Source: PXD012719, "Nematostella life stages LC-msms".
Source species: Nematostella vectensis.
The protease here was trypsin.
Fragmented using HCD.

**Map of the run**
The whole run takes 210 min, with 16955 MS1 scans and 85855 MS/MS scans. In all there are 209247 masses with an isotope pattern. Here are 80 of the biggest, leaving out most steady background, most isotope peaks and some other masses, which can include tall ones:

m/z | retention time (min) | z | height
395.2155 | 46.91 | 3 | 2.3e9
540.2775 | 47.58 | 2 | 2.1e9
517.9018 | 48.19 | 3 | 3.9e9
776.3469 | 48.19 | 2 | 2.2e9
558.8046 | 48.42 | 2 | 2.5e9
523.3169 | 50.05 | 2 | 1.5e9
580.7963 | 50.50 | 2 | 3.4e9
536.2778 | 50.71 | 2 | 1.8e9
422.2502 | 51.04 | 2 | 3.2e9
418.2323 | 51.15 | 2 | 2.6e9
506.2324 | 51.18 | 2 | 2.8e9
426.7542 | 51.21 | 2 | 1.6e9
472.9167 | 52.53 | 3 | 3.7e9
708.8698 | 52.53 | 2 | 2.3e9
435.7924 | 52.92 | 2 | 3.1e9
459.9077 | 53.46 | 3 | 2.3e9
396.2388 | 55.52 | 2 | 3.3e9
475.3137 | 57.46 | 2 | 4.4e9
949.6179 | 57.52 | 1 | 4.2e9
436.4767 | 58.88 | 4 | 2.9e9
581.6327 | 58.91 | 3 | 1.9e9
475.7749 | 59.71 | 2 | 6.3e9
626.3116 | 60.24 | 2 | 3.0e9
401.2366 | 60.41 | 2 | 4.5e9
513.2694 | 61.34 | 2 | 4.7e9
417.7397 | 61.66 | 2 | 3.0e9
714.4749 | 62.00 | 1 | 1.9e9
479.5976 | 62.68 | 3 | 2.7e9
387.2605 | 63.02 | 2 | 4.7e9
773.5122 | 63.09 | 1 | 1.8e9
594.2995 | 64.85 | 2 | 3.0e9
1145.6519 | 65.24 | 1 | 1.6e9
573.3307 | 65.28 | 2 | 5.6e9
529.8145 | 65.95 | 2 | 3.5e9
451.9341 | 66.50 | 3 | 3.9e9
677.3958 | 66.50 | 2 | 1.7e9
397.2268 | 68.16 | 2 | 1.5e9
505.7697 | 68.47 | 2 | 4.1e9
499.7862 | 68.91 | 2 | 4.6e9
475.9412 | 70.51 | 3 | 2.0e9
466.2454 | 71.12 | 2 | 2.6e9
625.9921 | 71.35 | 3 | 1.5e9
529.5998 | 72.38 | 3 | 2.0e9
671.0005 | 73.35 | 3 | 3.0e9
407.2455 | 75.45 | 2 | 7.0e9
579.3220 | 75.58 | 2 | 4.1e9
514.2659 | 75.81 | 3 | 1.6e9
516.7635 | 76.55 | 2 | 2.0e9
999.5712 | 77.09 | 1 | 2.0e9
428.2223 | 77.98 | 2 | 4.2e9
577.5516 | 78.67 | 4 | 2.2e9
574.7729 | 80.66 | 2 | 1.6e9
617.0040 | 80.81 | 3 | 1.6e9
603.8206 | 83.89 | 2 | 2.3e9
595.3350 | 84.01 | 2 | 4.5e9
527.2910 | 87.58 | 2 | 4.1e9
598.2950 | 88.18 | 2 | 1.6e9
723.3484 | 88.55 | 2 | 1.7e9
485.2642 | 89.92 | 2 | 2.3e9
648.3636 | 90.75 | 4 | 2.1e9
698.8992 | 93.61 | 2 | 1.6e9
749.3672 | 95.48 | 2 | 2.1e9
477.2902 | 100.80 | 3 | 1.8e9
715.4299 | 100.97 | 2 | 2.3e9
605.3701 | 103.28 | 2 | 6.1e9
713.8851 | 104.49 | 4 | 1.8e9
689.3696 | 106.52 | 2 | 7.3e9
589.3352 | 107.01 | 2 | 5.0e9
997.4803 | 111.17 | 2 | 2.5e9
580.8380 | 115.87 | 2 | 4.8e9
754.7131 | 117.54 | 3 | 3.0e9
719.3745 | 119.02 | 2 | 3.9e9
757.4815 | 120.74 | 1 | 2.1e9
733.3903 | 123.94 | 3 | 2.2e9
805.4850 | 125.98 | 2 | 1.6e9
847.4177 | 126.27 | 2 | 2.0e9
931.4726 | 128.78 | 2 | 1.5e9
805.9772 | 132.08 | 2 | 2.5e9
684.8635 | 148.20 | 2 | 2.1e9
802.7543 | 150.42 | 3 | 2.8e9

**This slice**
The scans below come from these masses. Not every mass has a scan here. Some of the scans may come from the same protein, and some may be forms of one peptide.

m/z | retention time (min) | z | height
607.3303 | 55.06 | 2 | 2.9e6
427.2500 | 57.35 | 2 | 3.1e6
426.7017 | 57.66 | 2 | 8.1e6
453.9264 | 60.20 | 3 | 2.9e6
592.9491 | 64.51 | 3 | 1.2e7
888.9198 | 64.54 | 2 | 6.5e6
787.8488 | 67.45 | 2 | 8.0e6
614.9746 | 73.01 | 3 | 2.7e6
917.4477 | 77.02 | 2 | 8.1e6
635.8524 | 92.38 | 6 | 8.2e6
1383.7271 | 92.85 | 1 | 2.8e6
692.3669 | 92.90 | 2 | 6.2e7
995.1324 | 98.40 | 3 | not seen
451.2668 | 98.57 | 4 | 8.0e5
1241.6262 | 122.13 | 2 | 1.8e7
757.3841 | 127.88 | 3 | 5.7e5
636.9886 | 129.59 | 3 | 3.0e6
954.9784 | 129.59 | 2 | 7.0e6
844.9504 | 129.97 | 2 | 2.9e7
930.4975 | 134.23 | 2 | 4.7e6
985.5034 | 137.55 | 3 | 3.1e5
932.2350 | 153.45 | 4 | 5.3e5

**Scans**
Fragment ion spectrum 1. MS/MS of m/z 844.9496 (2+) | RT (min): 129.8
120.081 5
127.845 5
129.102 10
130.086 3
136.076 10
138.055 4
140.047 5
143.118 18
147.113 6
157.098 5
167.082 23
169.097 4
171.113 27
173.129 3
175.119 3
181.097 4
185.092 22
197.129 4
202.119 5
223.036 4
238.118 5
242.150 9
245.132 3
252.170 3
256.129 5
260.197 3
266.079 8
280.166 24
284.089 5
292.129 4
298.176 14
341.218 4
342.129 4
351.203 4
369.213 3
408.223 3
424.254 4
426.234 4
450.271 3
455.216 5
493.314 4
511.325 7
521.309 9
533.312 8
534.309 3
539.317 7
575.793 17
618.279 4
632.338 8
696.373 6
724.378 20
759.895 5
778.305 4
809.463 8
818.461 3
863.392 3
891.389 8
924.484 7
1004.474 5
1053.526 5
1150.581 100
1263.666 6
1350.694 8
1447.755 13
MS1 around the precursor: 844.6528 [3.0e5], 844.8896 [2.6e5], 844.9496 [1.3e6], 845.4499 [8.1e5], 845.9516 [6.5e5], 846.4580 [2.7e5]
Possible identities:
- GLAPSLPEDLYC[+57.0215]LIK (high, 99%)
Interpreted peaks:
  129.10 y1-H2O
  130.09 y1-NH3
  136.08 immonium Y
  143.12 a2
  147.11 y1
  157.10 internal PS-CO
  167.08 internal PS-H2O
  169.10 internal AP
  171.11 b2
  185.09 internal PS
  238.12 internal APS-H2O
  242.15 b3
  256.13 internal APS
  260.20 y2
  280.17 internal PSL-H2O
  298.18 internal PSL
  342.13 internal PED
  369.21 internal LAPS
  408.22 b5-H2O
  426.23 b5
  455.22 internal LPED
  511.33 a6
  521.31 b6-H2O
  533.31 y4
  539.32 b6
  575.79 y9^2
  618.28 internal PEDLY
  632.34 y10^2
  696.37 y5
  724.38 y12^2
  759.90 y13^2
  778.31 internal PEDLYC[+57.0215]
  809.46 y6
  924.48 y7
  1053.53 y8
  1150.58 y9
  1263.67 y10
  1350.69 y11
  1447.76 y12

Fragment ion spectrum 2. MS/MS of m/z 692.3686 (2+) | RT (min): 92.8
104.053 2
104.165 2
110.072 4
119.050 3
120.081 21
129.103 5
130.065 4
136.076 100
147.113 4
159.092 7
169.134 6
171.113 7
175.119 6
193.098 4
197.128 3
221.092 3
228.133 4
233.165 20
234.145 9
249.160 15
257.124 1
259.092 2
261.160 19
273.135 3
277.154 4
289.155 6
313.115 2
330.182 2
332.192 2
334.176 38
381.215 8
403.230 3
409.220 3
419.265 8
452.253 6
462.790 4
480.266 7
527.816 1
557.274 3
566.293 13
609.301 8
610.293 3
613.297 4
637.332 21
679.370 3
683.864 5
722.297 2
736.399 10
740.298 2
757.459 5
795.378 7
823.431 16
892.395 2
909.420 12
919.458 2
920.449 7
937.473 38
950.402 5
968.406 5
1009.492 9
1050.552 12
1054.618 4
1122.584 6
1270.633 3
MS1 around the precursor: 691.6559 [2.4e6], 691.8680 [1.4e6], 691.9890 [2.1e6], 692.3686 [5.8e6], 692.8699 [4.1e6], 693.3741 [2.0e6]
Possible identities:
- LGYINSVANAFSK (high, 99%)
Interpreted peaks:
  120.08 immonium F
  129.10 y1-H2O
  136.08 immonium Y
  147.11 y1
  171.11 b2
  193.10 internal GY-CO
  221.09 internal GY
  228.13 internal IN
  234.15 y2
  249.16 internal YI-CO
  257.12 internal ANA
  277.15 internal YI
  334.18 b3
  381.22 y3
  452.25 y4
  566.29 y5
  637.33 y6
  736.40 y7
  823.43 y8
  919.46 y9-H2O
  920.45 y9-NH3
  937.47 y9
  1050.55 y10
  1270.63 y12
Another precursor seems to contribute: EEMVHNIDPVNWEAAYR (3+, m/z 691.65): y1 175.12, b2 259.09, y3 409.22, y5 609.30, b6 740.30, y6 795.38, y7 909.42

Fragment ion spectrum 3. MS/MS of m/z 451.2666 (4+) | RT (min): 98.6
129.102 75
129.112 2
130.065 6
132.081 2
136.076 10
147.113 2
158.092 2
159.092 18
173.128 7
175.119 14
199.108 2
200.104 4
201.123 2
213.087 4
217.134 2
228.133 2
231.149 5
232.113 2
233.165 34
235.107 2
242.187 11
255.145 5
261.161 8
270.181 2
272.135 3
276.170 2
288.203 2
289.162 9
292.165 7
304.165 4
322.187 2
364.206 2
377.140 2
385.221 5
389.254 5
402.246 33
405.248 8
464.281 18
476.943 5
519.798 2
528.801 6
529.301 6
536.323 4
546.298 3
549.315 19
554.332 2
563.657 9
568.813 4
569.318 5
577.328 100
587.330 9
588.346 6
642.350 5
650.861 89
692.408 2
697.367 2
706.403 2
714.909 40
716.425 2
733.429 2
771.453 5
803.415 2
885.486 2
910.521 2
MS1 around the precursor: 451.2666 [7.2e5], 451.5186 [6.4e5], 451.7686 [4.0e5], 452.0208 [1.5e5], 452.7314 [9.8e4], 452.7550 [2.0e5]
Possible identities:
- IFLKFPEALRPAFPR (high, 99%)
Interpreted peaks:
  129.11 immonium R
  158.09 y1-NH3
  175.12 y1
  233.17 a2
  242.19 internal LK
  255.15 y2-NH3
  261.16 b2
  276.17 internal KF
  385.22 y10^3
  389.25 internal FLK
  464.28 y8^2
  476.94 y12^3
  519.80 y9-H2O^2
  528.80 y9^2
  529.30 y9^2 M+1
  536.32 internal FLKF
  563.66 y14^3
  568.81 y10-NH3^2
  569.32 y10-NH3^2 M+1
  577.33 y10^2
  587.33 y5
  642.35 y11-NH3^2
  650.86 y11^2
  692.41 b12^2
  706.40 y12-NH3^2
  714.91 y12^2
  771.45 y13^2
  910.52 y8-NH3

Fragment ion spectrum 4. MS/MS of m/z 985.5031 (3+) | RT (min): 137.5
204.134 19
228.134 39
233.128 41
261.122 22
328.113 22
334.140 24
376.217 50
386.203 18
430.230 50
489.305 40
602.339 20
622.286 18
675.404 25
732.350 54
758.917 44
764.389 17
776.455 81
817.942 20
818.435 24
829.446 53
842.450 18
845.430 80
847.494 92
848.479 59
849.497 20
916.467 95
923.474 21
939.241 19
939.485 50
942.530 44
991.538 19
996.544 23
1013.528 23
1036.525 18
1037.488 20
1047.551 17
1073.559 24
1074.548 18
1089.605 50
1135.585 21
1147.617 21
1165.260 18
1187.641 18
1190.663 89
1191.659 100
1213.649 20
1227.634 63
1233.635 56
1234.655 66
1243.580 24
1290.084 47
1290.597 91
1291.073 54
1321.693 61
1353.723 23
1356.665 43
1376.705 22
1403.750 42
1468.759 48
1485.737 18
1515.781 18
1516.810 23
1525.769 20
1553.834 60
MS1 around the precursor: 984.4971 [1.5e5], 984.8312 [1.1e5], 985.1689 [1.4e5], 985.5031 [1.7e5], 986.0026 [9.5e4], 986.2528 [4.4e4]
Possible identities:
- GFNYHLIAPDDLQNYTELATSVLTQK picked at isotope +3 (fairly high, 85%)
- GFNYHLIAPDDLQN[+0.9840]YTELATSVLTQK picked at isotope +2 (very low, 10%)
Interpreted peaks, taking the likeliest candidate:
  328.11 internal PDD
  376.22 y3
  489.31 y4
  622.29 b11^2
  675.40 y6
  732.35 b6
  776.46 y7
  845.43 b7
  847.49 y8
  916.47 b8
  1013.53 b9
  1089.61 y10
  1190.66 y11
  1191.66 y11 M+1
  1243.58 b11
  1353.72 y12
  1356.67 b12

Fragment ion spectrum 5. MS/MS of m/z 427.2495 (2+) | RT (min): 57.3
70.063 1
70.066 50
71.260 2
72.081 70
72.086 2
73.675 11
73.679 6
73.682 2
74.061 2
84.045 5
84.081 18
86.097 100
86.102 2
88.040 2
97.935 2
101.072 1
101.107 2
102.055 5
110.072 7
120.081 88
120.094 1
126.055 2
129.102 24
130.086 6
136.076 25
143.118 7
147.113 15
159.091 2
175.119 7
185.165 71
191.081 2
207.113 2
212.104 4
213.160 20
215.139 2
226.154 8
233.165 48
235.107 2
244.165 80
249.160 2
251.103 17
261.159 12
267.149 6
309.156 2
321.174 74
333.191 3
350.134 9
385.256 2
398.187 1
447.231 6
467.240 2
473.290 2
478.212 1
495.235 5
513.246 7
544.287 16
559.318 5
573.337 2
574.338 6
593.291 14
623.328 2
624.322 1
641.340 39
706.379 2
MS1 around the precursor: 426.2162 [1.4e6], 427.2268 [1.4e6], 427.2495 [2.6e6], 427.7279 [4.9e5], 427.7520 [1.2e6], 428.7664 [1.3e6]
Possible identities:
- VLPPNWK (fairly high, 85%)
- something else (very low, 15%)
Interpreted peaks:
  70.07 immonium P
  72.08 immonium V
  84.08 immonium K-NH3
  86.10 immonium L/I
  101.11 immonium K
  129.10 y1-H2O
  130.09 y1-NH3
  147.11 y1
  159.09 immonium W
  185.17 a2
  212.10 internal PN
  213.16 b2
  309.16 internal PPN
  321.17 y5^2
  333.19 y2
  447.23 y3
  495.24 internal PPNW
  544.29 y4
  641.34 y5

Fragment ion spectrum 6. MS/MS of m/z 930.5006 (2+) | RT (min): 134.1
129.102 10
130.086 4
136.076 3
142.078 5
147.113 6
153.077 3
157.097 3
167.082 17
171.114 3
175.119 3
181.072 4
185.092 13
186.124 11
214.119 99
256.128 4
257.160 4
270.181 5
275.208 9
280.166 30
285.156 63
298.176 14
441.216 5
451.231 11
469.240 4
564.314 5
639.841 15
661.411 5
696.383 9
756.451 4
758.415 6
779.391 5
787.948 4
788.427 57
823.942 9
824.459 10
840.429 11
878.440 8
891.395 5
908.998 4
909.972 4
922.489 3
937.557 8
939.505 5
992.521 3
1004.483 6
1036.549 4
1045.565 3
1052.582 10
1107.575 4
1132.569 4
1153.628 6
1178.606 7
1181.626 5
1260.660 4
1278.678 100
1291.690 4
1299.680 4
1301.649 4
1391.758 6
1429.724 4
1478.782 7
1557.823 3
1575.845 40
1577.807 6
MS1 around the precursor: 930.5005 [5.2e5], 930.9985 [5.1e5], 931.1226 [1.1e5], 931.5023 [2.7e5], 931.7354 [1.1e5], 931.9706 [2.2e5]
Possible identities:
- [+43.0058]-GLAPSLPEDLYC[+57.0215]LIKK (fairly high, 85%)
- something else (very low, 15%)
Interpreted peaks:
  129.10 y1-H2O
  130.09 y1-NH3
  136.08 immonium Y
  147.11 y1
  157.10 internal PS-CO
  167.08 internal PS-H2O
  185.09 internal PS
  186.12 a2
  214.12 b2
  256.13 internal APS
  257.16 a3
  275.21 y2
  280.17 internal PSL-H2O
  285.16 b3
  298.18 internal PSL
  451.23 b5-H2O
  469.24 b5
  564.31 b6-H2O
  639.84 y10^2
  661.41 y5
  696.38 y11^2
  788.43 y13^2
  823.94 y14^2
  937.56 y7
  1052.58 y8
  1181.63 y9
  1260.66 y10-H2O
  1278.68 y10
  1391.76 y11
  1478.78 y12
  1557.82 y13-H2O
  1575.85 y13

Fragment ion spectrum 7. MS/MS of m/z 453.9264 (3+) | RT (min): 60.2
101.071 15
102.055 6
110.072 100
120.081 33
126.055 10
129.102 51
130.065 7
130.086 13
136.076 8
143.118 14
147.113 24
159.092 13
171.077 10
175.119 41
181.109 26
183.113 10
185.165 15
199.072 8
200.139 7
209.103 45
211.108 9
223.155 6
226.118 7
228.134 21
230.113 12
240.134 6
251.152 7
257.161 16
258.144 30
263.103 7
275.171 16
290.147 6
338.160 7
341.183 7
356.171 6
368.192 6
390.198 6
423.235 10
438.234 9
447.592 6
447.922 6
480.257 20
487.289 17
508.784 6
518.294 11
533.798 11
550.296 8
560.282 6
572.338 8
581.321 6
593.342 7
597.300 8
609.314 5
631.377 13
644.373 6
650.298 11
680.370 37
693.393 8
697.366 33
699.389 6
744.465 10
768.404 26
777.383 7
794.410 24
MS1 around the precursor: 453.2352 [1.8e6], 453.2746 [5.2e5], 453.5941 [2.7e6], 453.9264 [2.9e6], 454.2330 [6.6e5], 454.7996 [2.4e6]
Possible identities:
- QSGLTQLLKDQK picked at isotope +1 (high, 99%)
Interpreted peaks:
  101.07 a1
  129.10 y1-H2O
  130.09 y1-NH3
  147.11 y1
  199.07 b2-NH3
  257.16 y2-H2O
  258.14 y2-NH3
  275.17 y2
  368.19 b4-H2O
  390.20 y3
  447.59 precursor-H2O^3
  447.92 precursor-H2O^3 M+1
  487.29 y8^2
  518.29 y4
  533.80 b10-H2O^2
  572.34 y10^2
  597.30 b6-H2O
  631.38 y5
  744.47 y6

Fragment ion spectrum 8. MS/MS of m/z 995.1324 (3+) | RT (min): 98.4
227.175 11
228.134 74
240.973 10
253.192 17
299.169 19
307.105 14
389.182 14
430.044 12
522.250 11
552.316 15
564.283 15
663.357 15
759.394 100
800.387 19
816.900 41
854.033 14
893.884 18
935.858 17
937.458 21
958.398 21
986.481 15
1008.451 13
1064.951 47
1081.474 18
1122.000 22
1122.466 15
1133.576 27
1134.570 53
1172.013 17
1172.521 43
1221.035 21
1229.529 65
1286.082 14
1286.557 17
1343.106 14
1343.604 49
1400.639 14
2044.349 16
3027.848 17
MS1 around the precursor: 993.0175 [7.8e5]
Possible identities:
- ALINLDTLDVEC[+57.0215]EDESLDHHVSC[+57.0215]AVK picked at isotope +1 (fairly high, 90%)
Interpreted peaks:
  564.28 y5
  663.36 y6
  937.46 y8
  1064.95 y18^2
  1172.01 y20^2
  1172.52 y20^2 M+1
  1221.04 y21-NH3^2
  1229.53 y21^2
  1286.08 y22^2
  1343.11 y23^2
  1343.60 y23^2 M+1

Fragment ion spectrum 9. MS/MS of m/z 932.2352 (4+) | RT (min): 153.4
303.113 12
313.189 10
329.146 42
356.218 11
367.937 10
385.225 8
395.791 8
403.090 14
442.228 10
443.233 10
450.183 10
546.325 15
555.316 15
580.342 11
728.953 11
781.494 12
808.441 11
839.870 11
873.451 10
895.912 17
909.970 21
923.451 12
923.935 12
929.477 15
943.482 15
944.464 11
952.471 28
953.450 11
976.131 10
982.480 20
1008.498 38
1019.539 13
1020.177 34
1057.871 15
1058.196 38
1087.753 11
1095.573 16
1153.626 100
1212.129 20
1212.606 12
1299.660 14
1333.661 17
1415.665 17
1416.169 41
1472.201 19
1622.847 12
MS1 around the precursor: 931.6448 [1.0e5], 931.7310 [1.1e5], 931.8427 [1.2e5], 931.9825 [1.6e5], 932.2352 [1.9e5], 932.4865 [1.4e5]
Possible identities:
- AQELLLILDEYWQNHPELHDIPIYYASQLAK picked at isotope +2 (medium, 80%)
- AQELLLILDEYWQN[+0.9840]HPELHDIPIYYASQLAK picked at isotope +1 (very low, 5%)
Interpreted peaks, taking the likeliest candidate:
  313.19 internal QLA
  329.15 b3
  356.22 internal ELL
  442.23 b4
  546.33 y5
  555.32 b5
  781.49 b7
  929.48 y16^2
  943.48 y8
  982.48 b16^2
  1153.63 y10
  1212.13 y20^2
  1415.67 y23^2
  1416.17 y23^2 M+1
  1472.20 y24^2

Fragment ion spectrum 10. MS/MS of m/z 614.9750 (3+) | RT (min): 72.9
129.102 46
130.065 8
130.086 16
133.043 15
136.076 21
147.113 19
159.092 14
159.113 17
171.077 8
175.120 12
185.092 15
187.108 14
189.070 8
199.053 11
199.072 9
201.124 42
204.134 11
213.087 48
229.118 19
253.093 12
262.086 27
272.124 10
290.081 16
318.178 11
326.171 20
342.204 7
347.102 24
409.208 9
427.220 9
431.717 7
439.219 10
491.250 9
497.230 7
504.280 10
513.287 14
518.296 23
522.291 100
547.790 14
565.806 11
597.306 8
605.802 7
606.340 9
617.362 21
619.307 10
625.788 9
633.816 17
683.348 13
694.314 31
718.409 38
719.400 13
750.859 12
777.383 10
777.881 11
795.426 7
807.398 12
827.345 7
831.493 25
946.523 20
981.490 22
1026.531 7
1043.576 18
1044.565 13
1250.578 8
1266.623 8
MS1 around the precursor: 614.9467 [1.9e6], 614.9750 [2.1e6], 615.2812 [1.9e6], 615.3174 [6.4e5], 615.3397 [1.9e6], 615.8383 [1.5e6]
Possible identities:
- DIIIHC[+57.0215]LDDKDESIR picked at isotope +1 (high, 99%)
Interpreted peaks:
  133.04 immonium C(cam)
  175.12 y1
  201.12 a2
  229.12 b2
  342.20 b3
  431.72 y7^2
  504.28 y4
  619.31 y5
  625.79 y10^2
  694.31 y11^2
  750.86 y12^2
  807.40 y13^2
  1250.58 y10

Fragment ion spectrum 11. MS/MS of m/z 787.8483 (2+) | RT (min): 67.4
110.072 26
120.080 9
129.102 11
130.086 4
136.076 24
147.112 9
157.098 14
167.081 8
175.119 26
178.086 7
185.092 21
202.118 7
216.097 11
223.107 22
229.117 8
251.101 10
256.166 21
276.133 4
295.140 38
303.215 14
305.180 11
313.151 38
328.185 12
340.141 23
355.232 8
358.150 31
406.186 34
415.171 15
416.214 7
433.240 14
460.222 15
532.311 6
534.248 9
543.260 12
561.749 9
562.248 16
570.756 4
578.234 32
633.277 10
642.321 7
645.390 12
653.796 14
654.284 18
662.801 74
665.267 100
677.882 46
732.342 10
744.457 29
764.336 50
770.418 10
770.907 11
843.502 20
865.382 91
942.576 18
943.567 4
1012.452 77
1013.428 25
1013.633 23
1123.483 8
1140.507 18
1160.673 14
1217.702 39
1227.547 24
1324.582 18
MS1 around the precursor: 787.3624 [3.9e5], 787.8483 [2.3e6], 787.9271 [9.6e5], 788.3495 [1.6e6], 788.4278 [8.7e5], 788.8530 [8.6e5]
Possible identities:
- YSPSQFTVSGDC[+57.0215]AR (high, 99%)
Interpreted peaks:
  120.08 immonium F
  136.08 immonium Y
  157.10 internal SP-CO
  167.08 internal SP-H2O
  175.12 y1
  185.09 internal SP
  216.10 internal SQ
  223.11 a2
  251.10 b2
  276.13 internal QF
  295.14 internal PSQ-H2O
  313.15 internal PSQ
  406.19 y3
  460.22 internal PSQF
  561.75 y10-H2O^2
  562.25 y10-NH3^2
  570.76 y10^2
  578.23 y5
  653.80 y12-H2O^2
  654.28 y12-NH3^2
  662.80 y12^2
  665.27 y6
  764.34 y7
  865.38 y8
  1012.45 y9
  1123.48 y10-NH3
  1140.51 y10
  1227.55 y11
  1324.58 y12

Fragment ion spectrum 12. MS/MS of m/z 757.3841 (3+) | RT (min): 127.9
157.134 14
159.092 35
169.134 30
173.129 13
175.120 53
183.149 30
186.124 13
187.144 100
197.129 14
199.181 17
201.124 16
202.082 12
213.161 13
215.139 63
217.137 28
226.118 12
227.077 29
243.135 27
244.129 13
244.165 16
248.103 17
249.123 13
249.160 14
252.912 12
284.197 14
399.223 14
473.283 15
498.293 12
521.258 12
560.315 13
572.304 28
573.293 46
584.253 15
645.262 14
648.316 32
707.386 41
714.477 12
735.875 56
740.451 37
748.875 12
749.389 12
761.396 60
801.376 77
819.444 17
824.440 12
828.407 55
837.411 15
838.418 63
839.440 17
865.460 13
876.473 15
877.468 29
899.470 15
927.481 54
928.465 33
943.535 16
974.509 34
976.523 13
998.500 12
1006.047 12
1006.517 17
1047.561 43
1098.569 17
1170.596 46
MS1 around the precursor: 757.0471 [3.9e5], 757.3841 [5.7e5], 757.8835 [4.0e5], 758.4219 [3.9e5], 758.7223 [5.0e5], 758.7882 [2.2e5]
Possible identities:
- LEDPEPGVQSAAVNVIC[+57.0215]ELAR picked at isotope +3 (fairly high, 85%)
- something else (very low, 15%)
Interpreted peaks:
  175.12 y1
  215.14 a2
  243.14 b2
  584.25 b5
  648.32 y5
  761.40 y6
  837.41 b8
  838.42 b8 M+1
  974.51 y8

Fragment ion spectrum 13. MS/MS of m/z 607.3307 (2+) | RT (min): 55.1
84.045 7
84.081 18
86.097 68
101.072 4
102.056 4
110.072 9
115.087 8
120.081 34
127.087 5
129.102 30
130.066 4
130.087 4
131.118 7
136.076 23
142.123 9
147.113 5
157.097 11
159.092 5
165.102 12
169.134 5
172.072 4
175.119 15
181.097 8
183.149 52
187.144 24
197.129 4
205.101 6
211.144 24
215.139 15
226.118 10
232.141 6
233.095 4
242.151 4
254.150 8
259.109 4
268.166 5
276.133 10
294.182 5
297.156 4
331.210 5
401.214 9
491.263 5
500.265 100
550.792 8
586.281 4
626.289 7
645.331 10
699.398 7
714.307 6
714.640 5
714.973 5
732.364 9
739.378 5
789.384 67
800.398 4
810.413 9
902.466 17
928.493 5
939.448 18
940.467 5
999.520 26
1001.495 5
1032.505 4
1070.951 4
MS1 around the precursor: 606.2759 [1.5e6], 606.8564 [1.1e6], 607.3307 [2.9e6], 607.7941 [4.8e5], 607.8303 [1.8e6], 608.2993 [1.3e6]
Possible identities:
- ITPLGSGQEVGR (high, 99%)
Interpreted peaks:
  84.05 immonium E-H2O
  86.10 immonium L/I
  101.07 immonium Q
  102.06 immonium E
  129.10 internal VG-CO
  157.10 internal VG
  175.12 y1
  183.15 internal PL-CO
  187.14 a2
  197.13 b2-H2O
  211.14 internal PL
  215.14 b2
  232.14 y2
  268.17 internal PLG
  294.18 b3-H2O
  331.21 y3
  491.26 y10-H2O^2
  500.27 y10^2
  550.79 y11^2
  645.33 y6
  732.36 y7
  789.38 y8
  902.47 y9
  999.52 y10

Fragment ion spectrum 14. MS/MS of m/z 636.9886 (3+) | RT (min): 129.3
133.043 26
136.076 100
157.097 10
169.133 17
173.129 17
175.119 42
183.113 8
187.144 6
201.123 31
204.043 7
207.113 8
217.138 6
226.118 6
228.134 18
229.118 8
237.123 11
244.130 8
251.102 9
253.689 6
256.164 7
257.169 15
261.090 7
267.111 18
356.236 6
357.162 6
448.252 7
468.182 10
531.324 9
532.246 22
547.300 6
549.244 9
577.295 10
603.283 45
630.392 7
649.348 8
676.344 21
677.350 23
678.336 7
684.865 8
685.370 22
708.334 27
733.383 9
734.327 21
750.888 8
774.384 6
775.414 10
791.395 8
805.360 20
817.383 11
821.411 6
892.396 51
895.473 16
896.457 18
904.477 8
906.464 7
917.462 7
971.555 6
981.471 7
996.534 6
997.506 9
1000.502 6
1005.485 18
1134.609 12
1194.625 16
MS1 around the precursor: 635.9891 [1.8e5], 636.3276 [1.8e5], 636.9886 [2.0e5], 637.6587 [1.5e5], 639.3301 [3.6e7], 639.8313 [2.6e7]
Possible identities:
- FSDLTINLLSAMAENNR (high, 99%)
Interpreted peaks:
  175.12 y1
  207.11 a2
  532.25 y4
  603.28 y5
  677.35 b6
  734.33 y6
  791.40 b7
  805.36 y7
  892.40 y8
  904.48 b8
  1005.49 y9

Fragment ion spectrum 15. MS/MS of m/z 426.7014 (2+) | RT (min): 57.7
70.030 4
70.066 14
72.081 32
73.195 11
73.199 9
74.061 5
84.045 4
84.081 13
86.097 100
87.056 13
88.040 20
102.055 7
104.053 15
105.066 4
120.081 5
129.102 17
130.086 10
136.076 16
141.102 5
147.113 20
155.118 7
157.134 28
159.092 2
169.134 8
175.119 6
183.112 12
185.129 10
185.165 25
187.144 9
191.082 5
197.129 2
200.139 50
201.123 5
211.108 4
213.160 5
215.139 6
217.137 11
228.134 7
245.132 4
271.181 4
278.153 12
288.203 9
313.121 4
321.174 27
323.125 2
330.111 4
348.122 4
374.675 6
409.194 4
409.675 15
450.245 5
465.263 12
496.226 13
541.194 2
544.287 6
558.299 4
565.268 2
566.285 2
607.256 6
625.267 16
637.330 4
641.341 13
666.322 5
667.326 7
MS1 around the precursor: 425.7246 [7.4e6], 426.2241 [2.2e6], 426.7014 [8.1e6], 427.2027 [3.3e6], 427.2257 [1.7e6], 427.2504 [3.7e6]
Possible identities:
- NLESMMK (high, 99%)
Interpreted peaks:
  84.05 immonium E-H2O
  84.08 immonium K-NH3
  86.10 immonium L/I
  87.06 a1
  102.06 immonium E
  104.05 immonium M
  129.10 y1-H2O
  130.09 y1-NH3
  147.11 y1
  200.14 a2
  211.11 b2-NH3
  228.13 b2
  278.15 y2
  330.11 internal ESM-H2O
  348.12 internal ESM
  409.19 y3
  496.23 y4
  607.26 y5-H2O
  625.27 y5

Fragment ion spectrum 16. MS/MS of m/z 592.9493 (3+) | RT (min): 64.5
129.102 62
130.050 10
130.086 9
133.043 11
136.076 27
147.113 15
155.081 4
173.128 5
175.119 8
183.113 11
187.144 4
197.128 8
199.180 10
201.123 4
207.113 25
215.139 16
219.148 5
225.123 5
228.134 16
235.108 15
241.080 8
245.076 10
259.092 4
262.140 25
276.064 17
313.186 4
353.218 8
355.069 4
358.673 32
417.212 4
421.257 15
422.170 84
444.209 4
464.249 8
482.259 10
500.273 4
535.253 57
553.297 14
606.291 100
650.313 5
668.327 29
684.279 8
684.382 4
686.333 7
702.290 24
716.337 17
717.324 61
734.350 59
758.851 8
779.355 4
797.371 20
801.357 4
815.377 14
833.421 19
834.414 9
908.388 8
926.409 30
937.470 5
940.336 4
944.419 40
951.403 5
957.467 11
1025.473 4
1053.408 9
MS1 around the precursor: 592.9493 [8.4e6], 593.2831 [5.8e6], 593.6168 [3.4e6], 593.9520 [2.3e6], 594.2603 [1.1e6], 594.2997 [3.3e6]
Possible identities:
- ELKEADEEVQAIC[+57.0215]DK (high, 99%)
Interpreted peaks:
  129.10 y1-H2O
  130.09 y1-NH3
  133.04 immonium C(cam)
  147.11 y1
  215.14 a2
  225.12 b2-H2O
  228.13 internal VQ
  241.08 internal EE-H2O
  245.08 internal DE
  259.09 internal EE
  262.14 y2
  276.06 internal C[+57.0215]D
  313.19 internal QAI
  353.22 b3-H2O
  358.67 y6-H2O^2
  417.21 y7^2
  422.17 y3
  444.21 internal KEAD
  482.26 b4-H2O
  500.27 b4
  535.25 y4
  553.30 b5-H2O
  606.29 y5
  668.33 b6-H2O
  686.33 b6
  716.34 y6-H2O
  717.32 y6-NH3
  734.35 y6
  758.85 y13-H2O^2
  797.37 b7-H2O
  815.38 b7
  833.42 y7
  926.41 b8-H2O
  944.42 b8
  1025.47 b9-H2O

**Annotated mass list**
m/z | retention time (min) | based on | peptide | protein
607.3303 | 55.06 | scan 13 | ITPLGSGQEVGR | Cleavage and polyadenylation specificity factor subunit 3 (A7S9J6)
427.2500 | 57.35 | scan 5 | VLPPNWK | Small ribosomal subunit protein uS15 (A7SQP1)
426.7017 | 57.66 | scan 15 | NLESMMK | Oligomycin sensitivity conferral protein (A7RV43)
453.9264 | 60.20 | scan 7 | QSGLTQLLKDQK picked at isotope +1 | Oligomycin sensitivity conferral protein (A7RV43)
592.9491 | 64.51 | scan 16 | ELKEADEEVQAIC[+57.0215]DK | Cystatin domain-containing protein (A7SBS4)
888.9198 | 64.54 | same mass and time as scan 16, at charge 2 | ELKEADEEVQAIC[+57.0215]DK | Cystatin domain-containing protein (A7SBS4)
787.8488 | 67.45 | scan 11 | YSPSQFTVSGDC[+57.0215]AR | Catalase immune-responsive domain-containing protein (A7S3Q8)
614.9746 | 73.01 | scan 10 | DIIIHC[+57.0215]LDDKDESIR picked at isotope +1 | AP-3 complex subunit delta (A7SDJ0)
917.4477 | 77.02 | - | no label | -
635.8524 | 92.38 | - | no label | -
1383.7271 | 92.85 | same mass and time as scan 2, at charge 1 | LGYINSVANAFSK | Oligomycin sensitivity conferral protein (A7RV43)
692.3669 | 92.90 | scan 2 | LGYINSVANAFSK | Oligomycin sensitivity conferral protein (A7RV43)
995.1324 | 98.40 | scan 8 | ALINLDTLDVEC[+57.0215]EDESLDHHVSC[+57.0215]AVK picked at isotope +1 | Cleavage and polyadenylation specificity factor subunit 3 (A7S9J6)
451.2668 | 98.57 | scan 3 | IFLKFPEALRPAFPR | AP-3 complex subunit delta (A7SDJ0)
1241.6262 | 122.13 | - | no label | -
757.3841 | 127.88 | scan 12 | LEDPEPGVQSAAVNVIC[+57.0215]ELAR picked at isotope +3 | AP-3 complex subunit delta (A7SDJ0)
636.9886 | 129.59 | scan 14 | FSDLTINLLSAMAENNR | Oligomycin sensitivity conferral protein (A7RV43)
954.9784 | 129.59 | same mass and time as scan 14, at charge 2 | FSDLTINLLSAMAENNR | Oligomycin sensitivity conferral protein (A7RV43)
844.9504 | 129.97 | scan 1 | GLAPSLPEDLYC[+57.0215]LIK | Small ribosomal subunit protein uS15 (A7SQP1)
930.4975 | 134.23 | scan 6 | [+43.0058]-GLAPSLPEDLYC[+57.0215]LIKK | Small ribosomal subunit protein uS15 (A7SQP1)
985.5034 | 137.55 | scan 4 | GFNYHLIAPDDLQNYTELATSVLTQK picked at isotope +3 | Cleavage and polyadenylation specificity factor subunit 3 (A7S9J6)
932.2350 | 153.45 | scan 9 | AQELLLILDEYWQNHPELHDIPIYYASQLAK picked at isotope +2 (uncertain) | Cleavage and polyadenylation specificity factor subunit 3 (A7S9J6)

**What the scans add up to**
- Scans 1, 5 and 6: 3 peptides of Small ribosomal subunit protein uS15 (NEMVEDRAFT_v1g235818, A7SQP1). These scans cover residues 79-94 and 134-140 of its 151 residues.
- Scans 2, 7, 14 and 15: 4 peptides of Oligomycin sensitivity conferral protein (NEMVEDRAFT_v1g94346, A7RV43). These scans cover residues 63-69 and 89-130 of its 213 residues.
- Scans 3, 10 and 12: 3 peptides of AP-3 complex subunit delta (NEMVEDRAFT_v1g114271, A7SDJ0). These scans cover residues 162-176, 181-201 and 334-348 of its 719 residues.
- Scans 4, 8, 9 and 13: 4 peptides of Cleavage and polyadenylation specificity factor subunit 3 (NEMVEDRAFT_v1g243769, A7S9J6). These scans cover residues 23-34, 255-285, 498-523 and 652-677 of its 688 residues.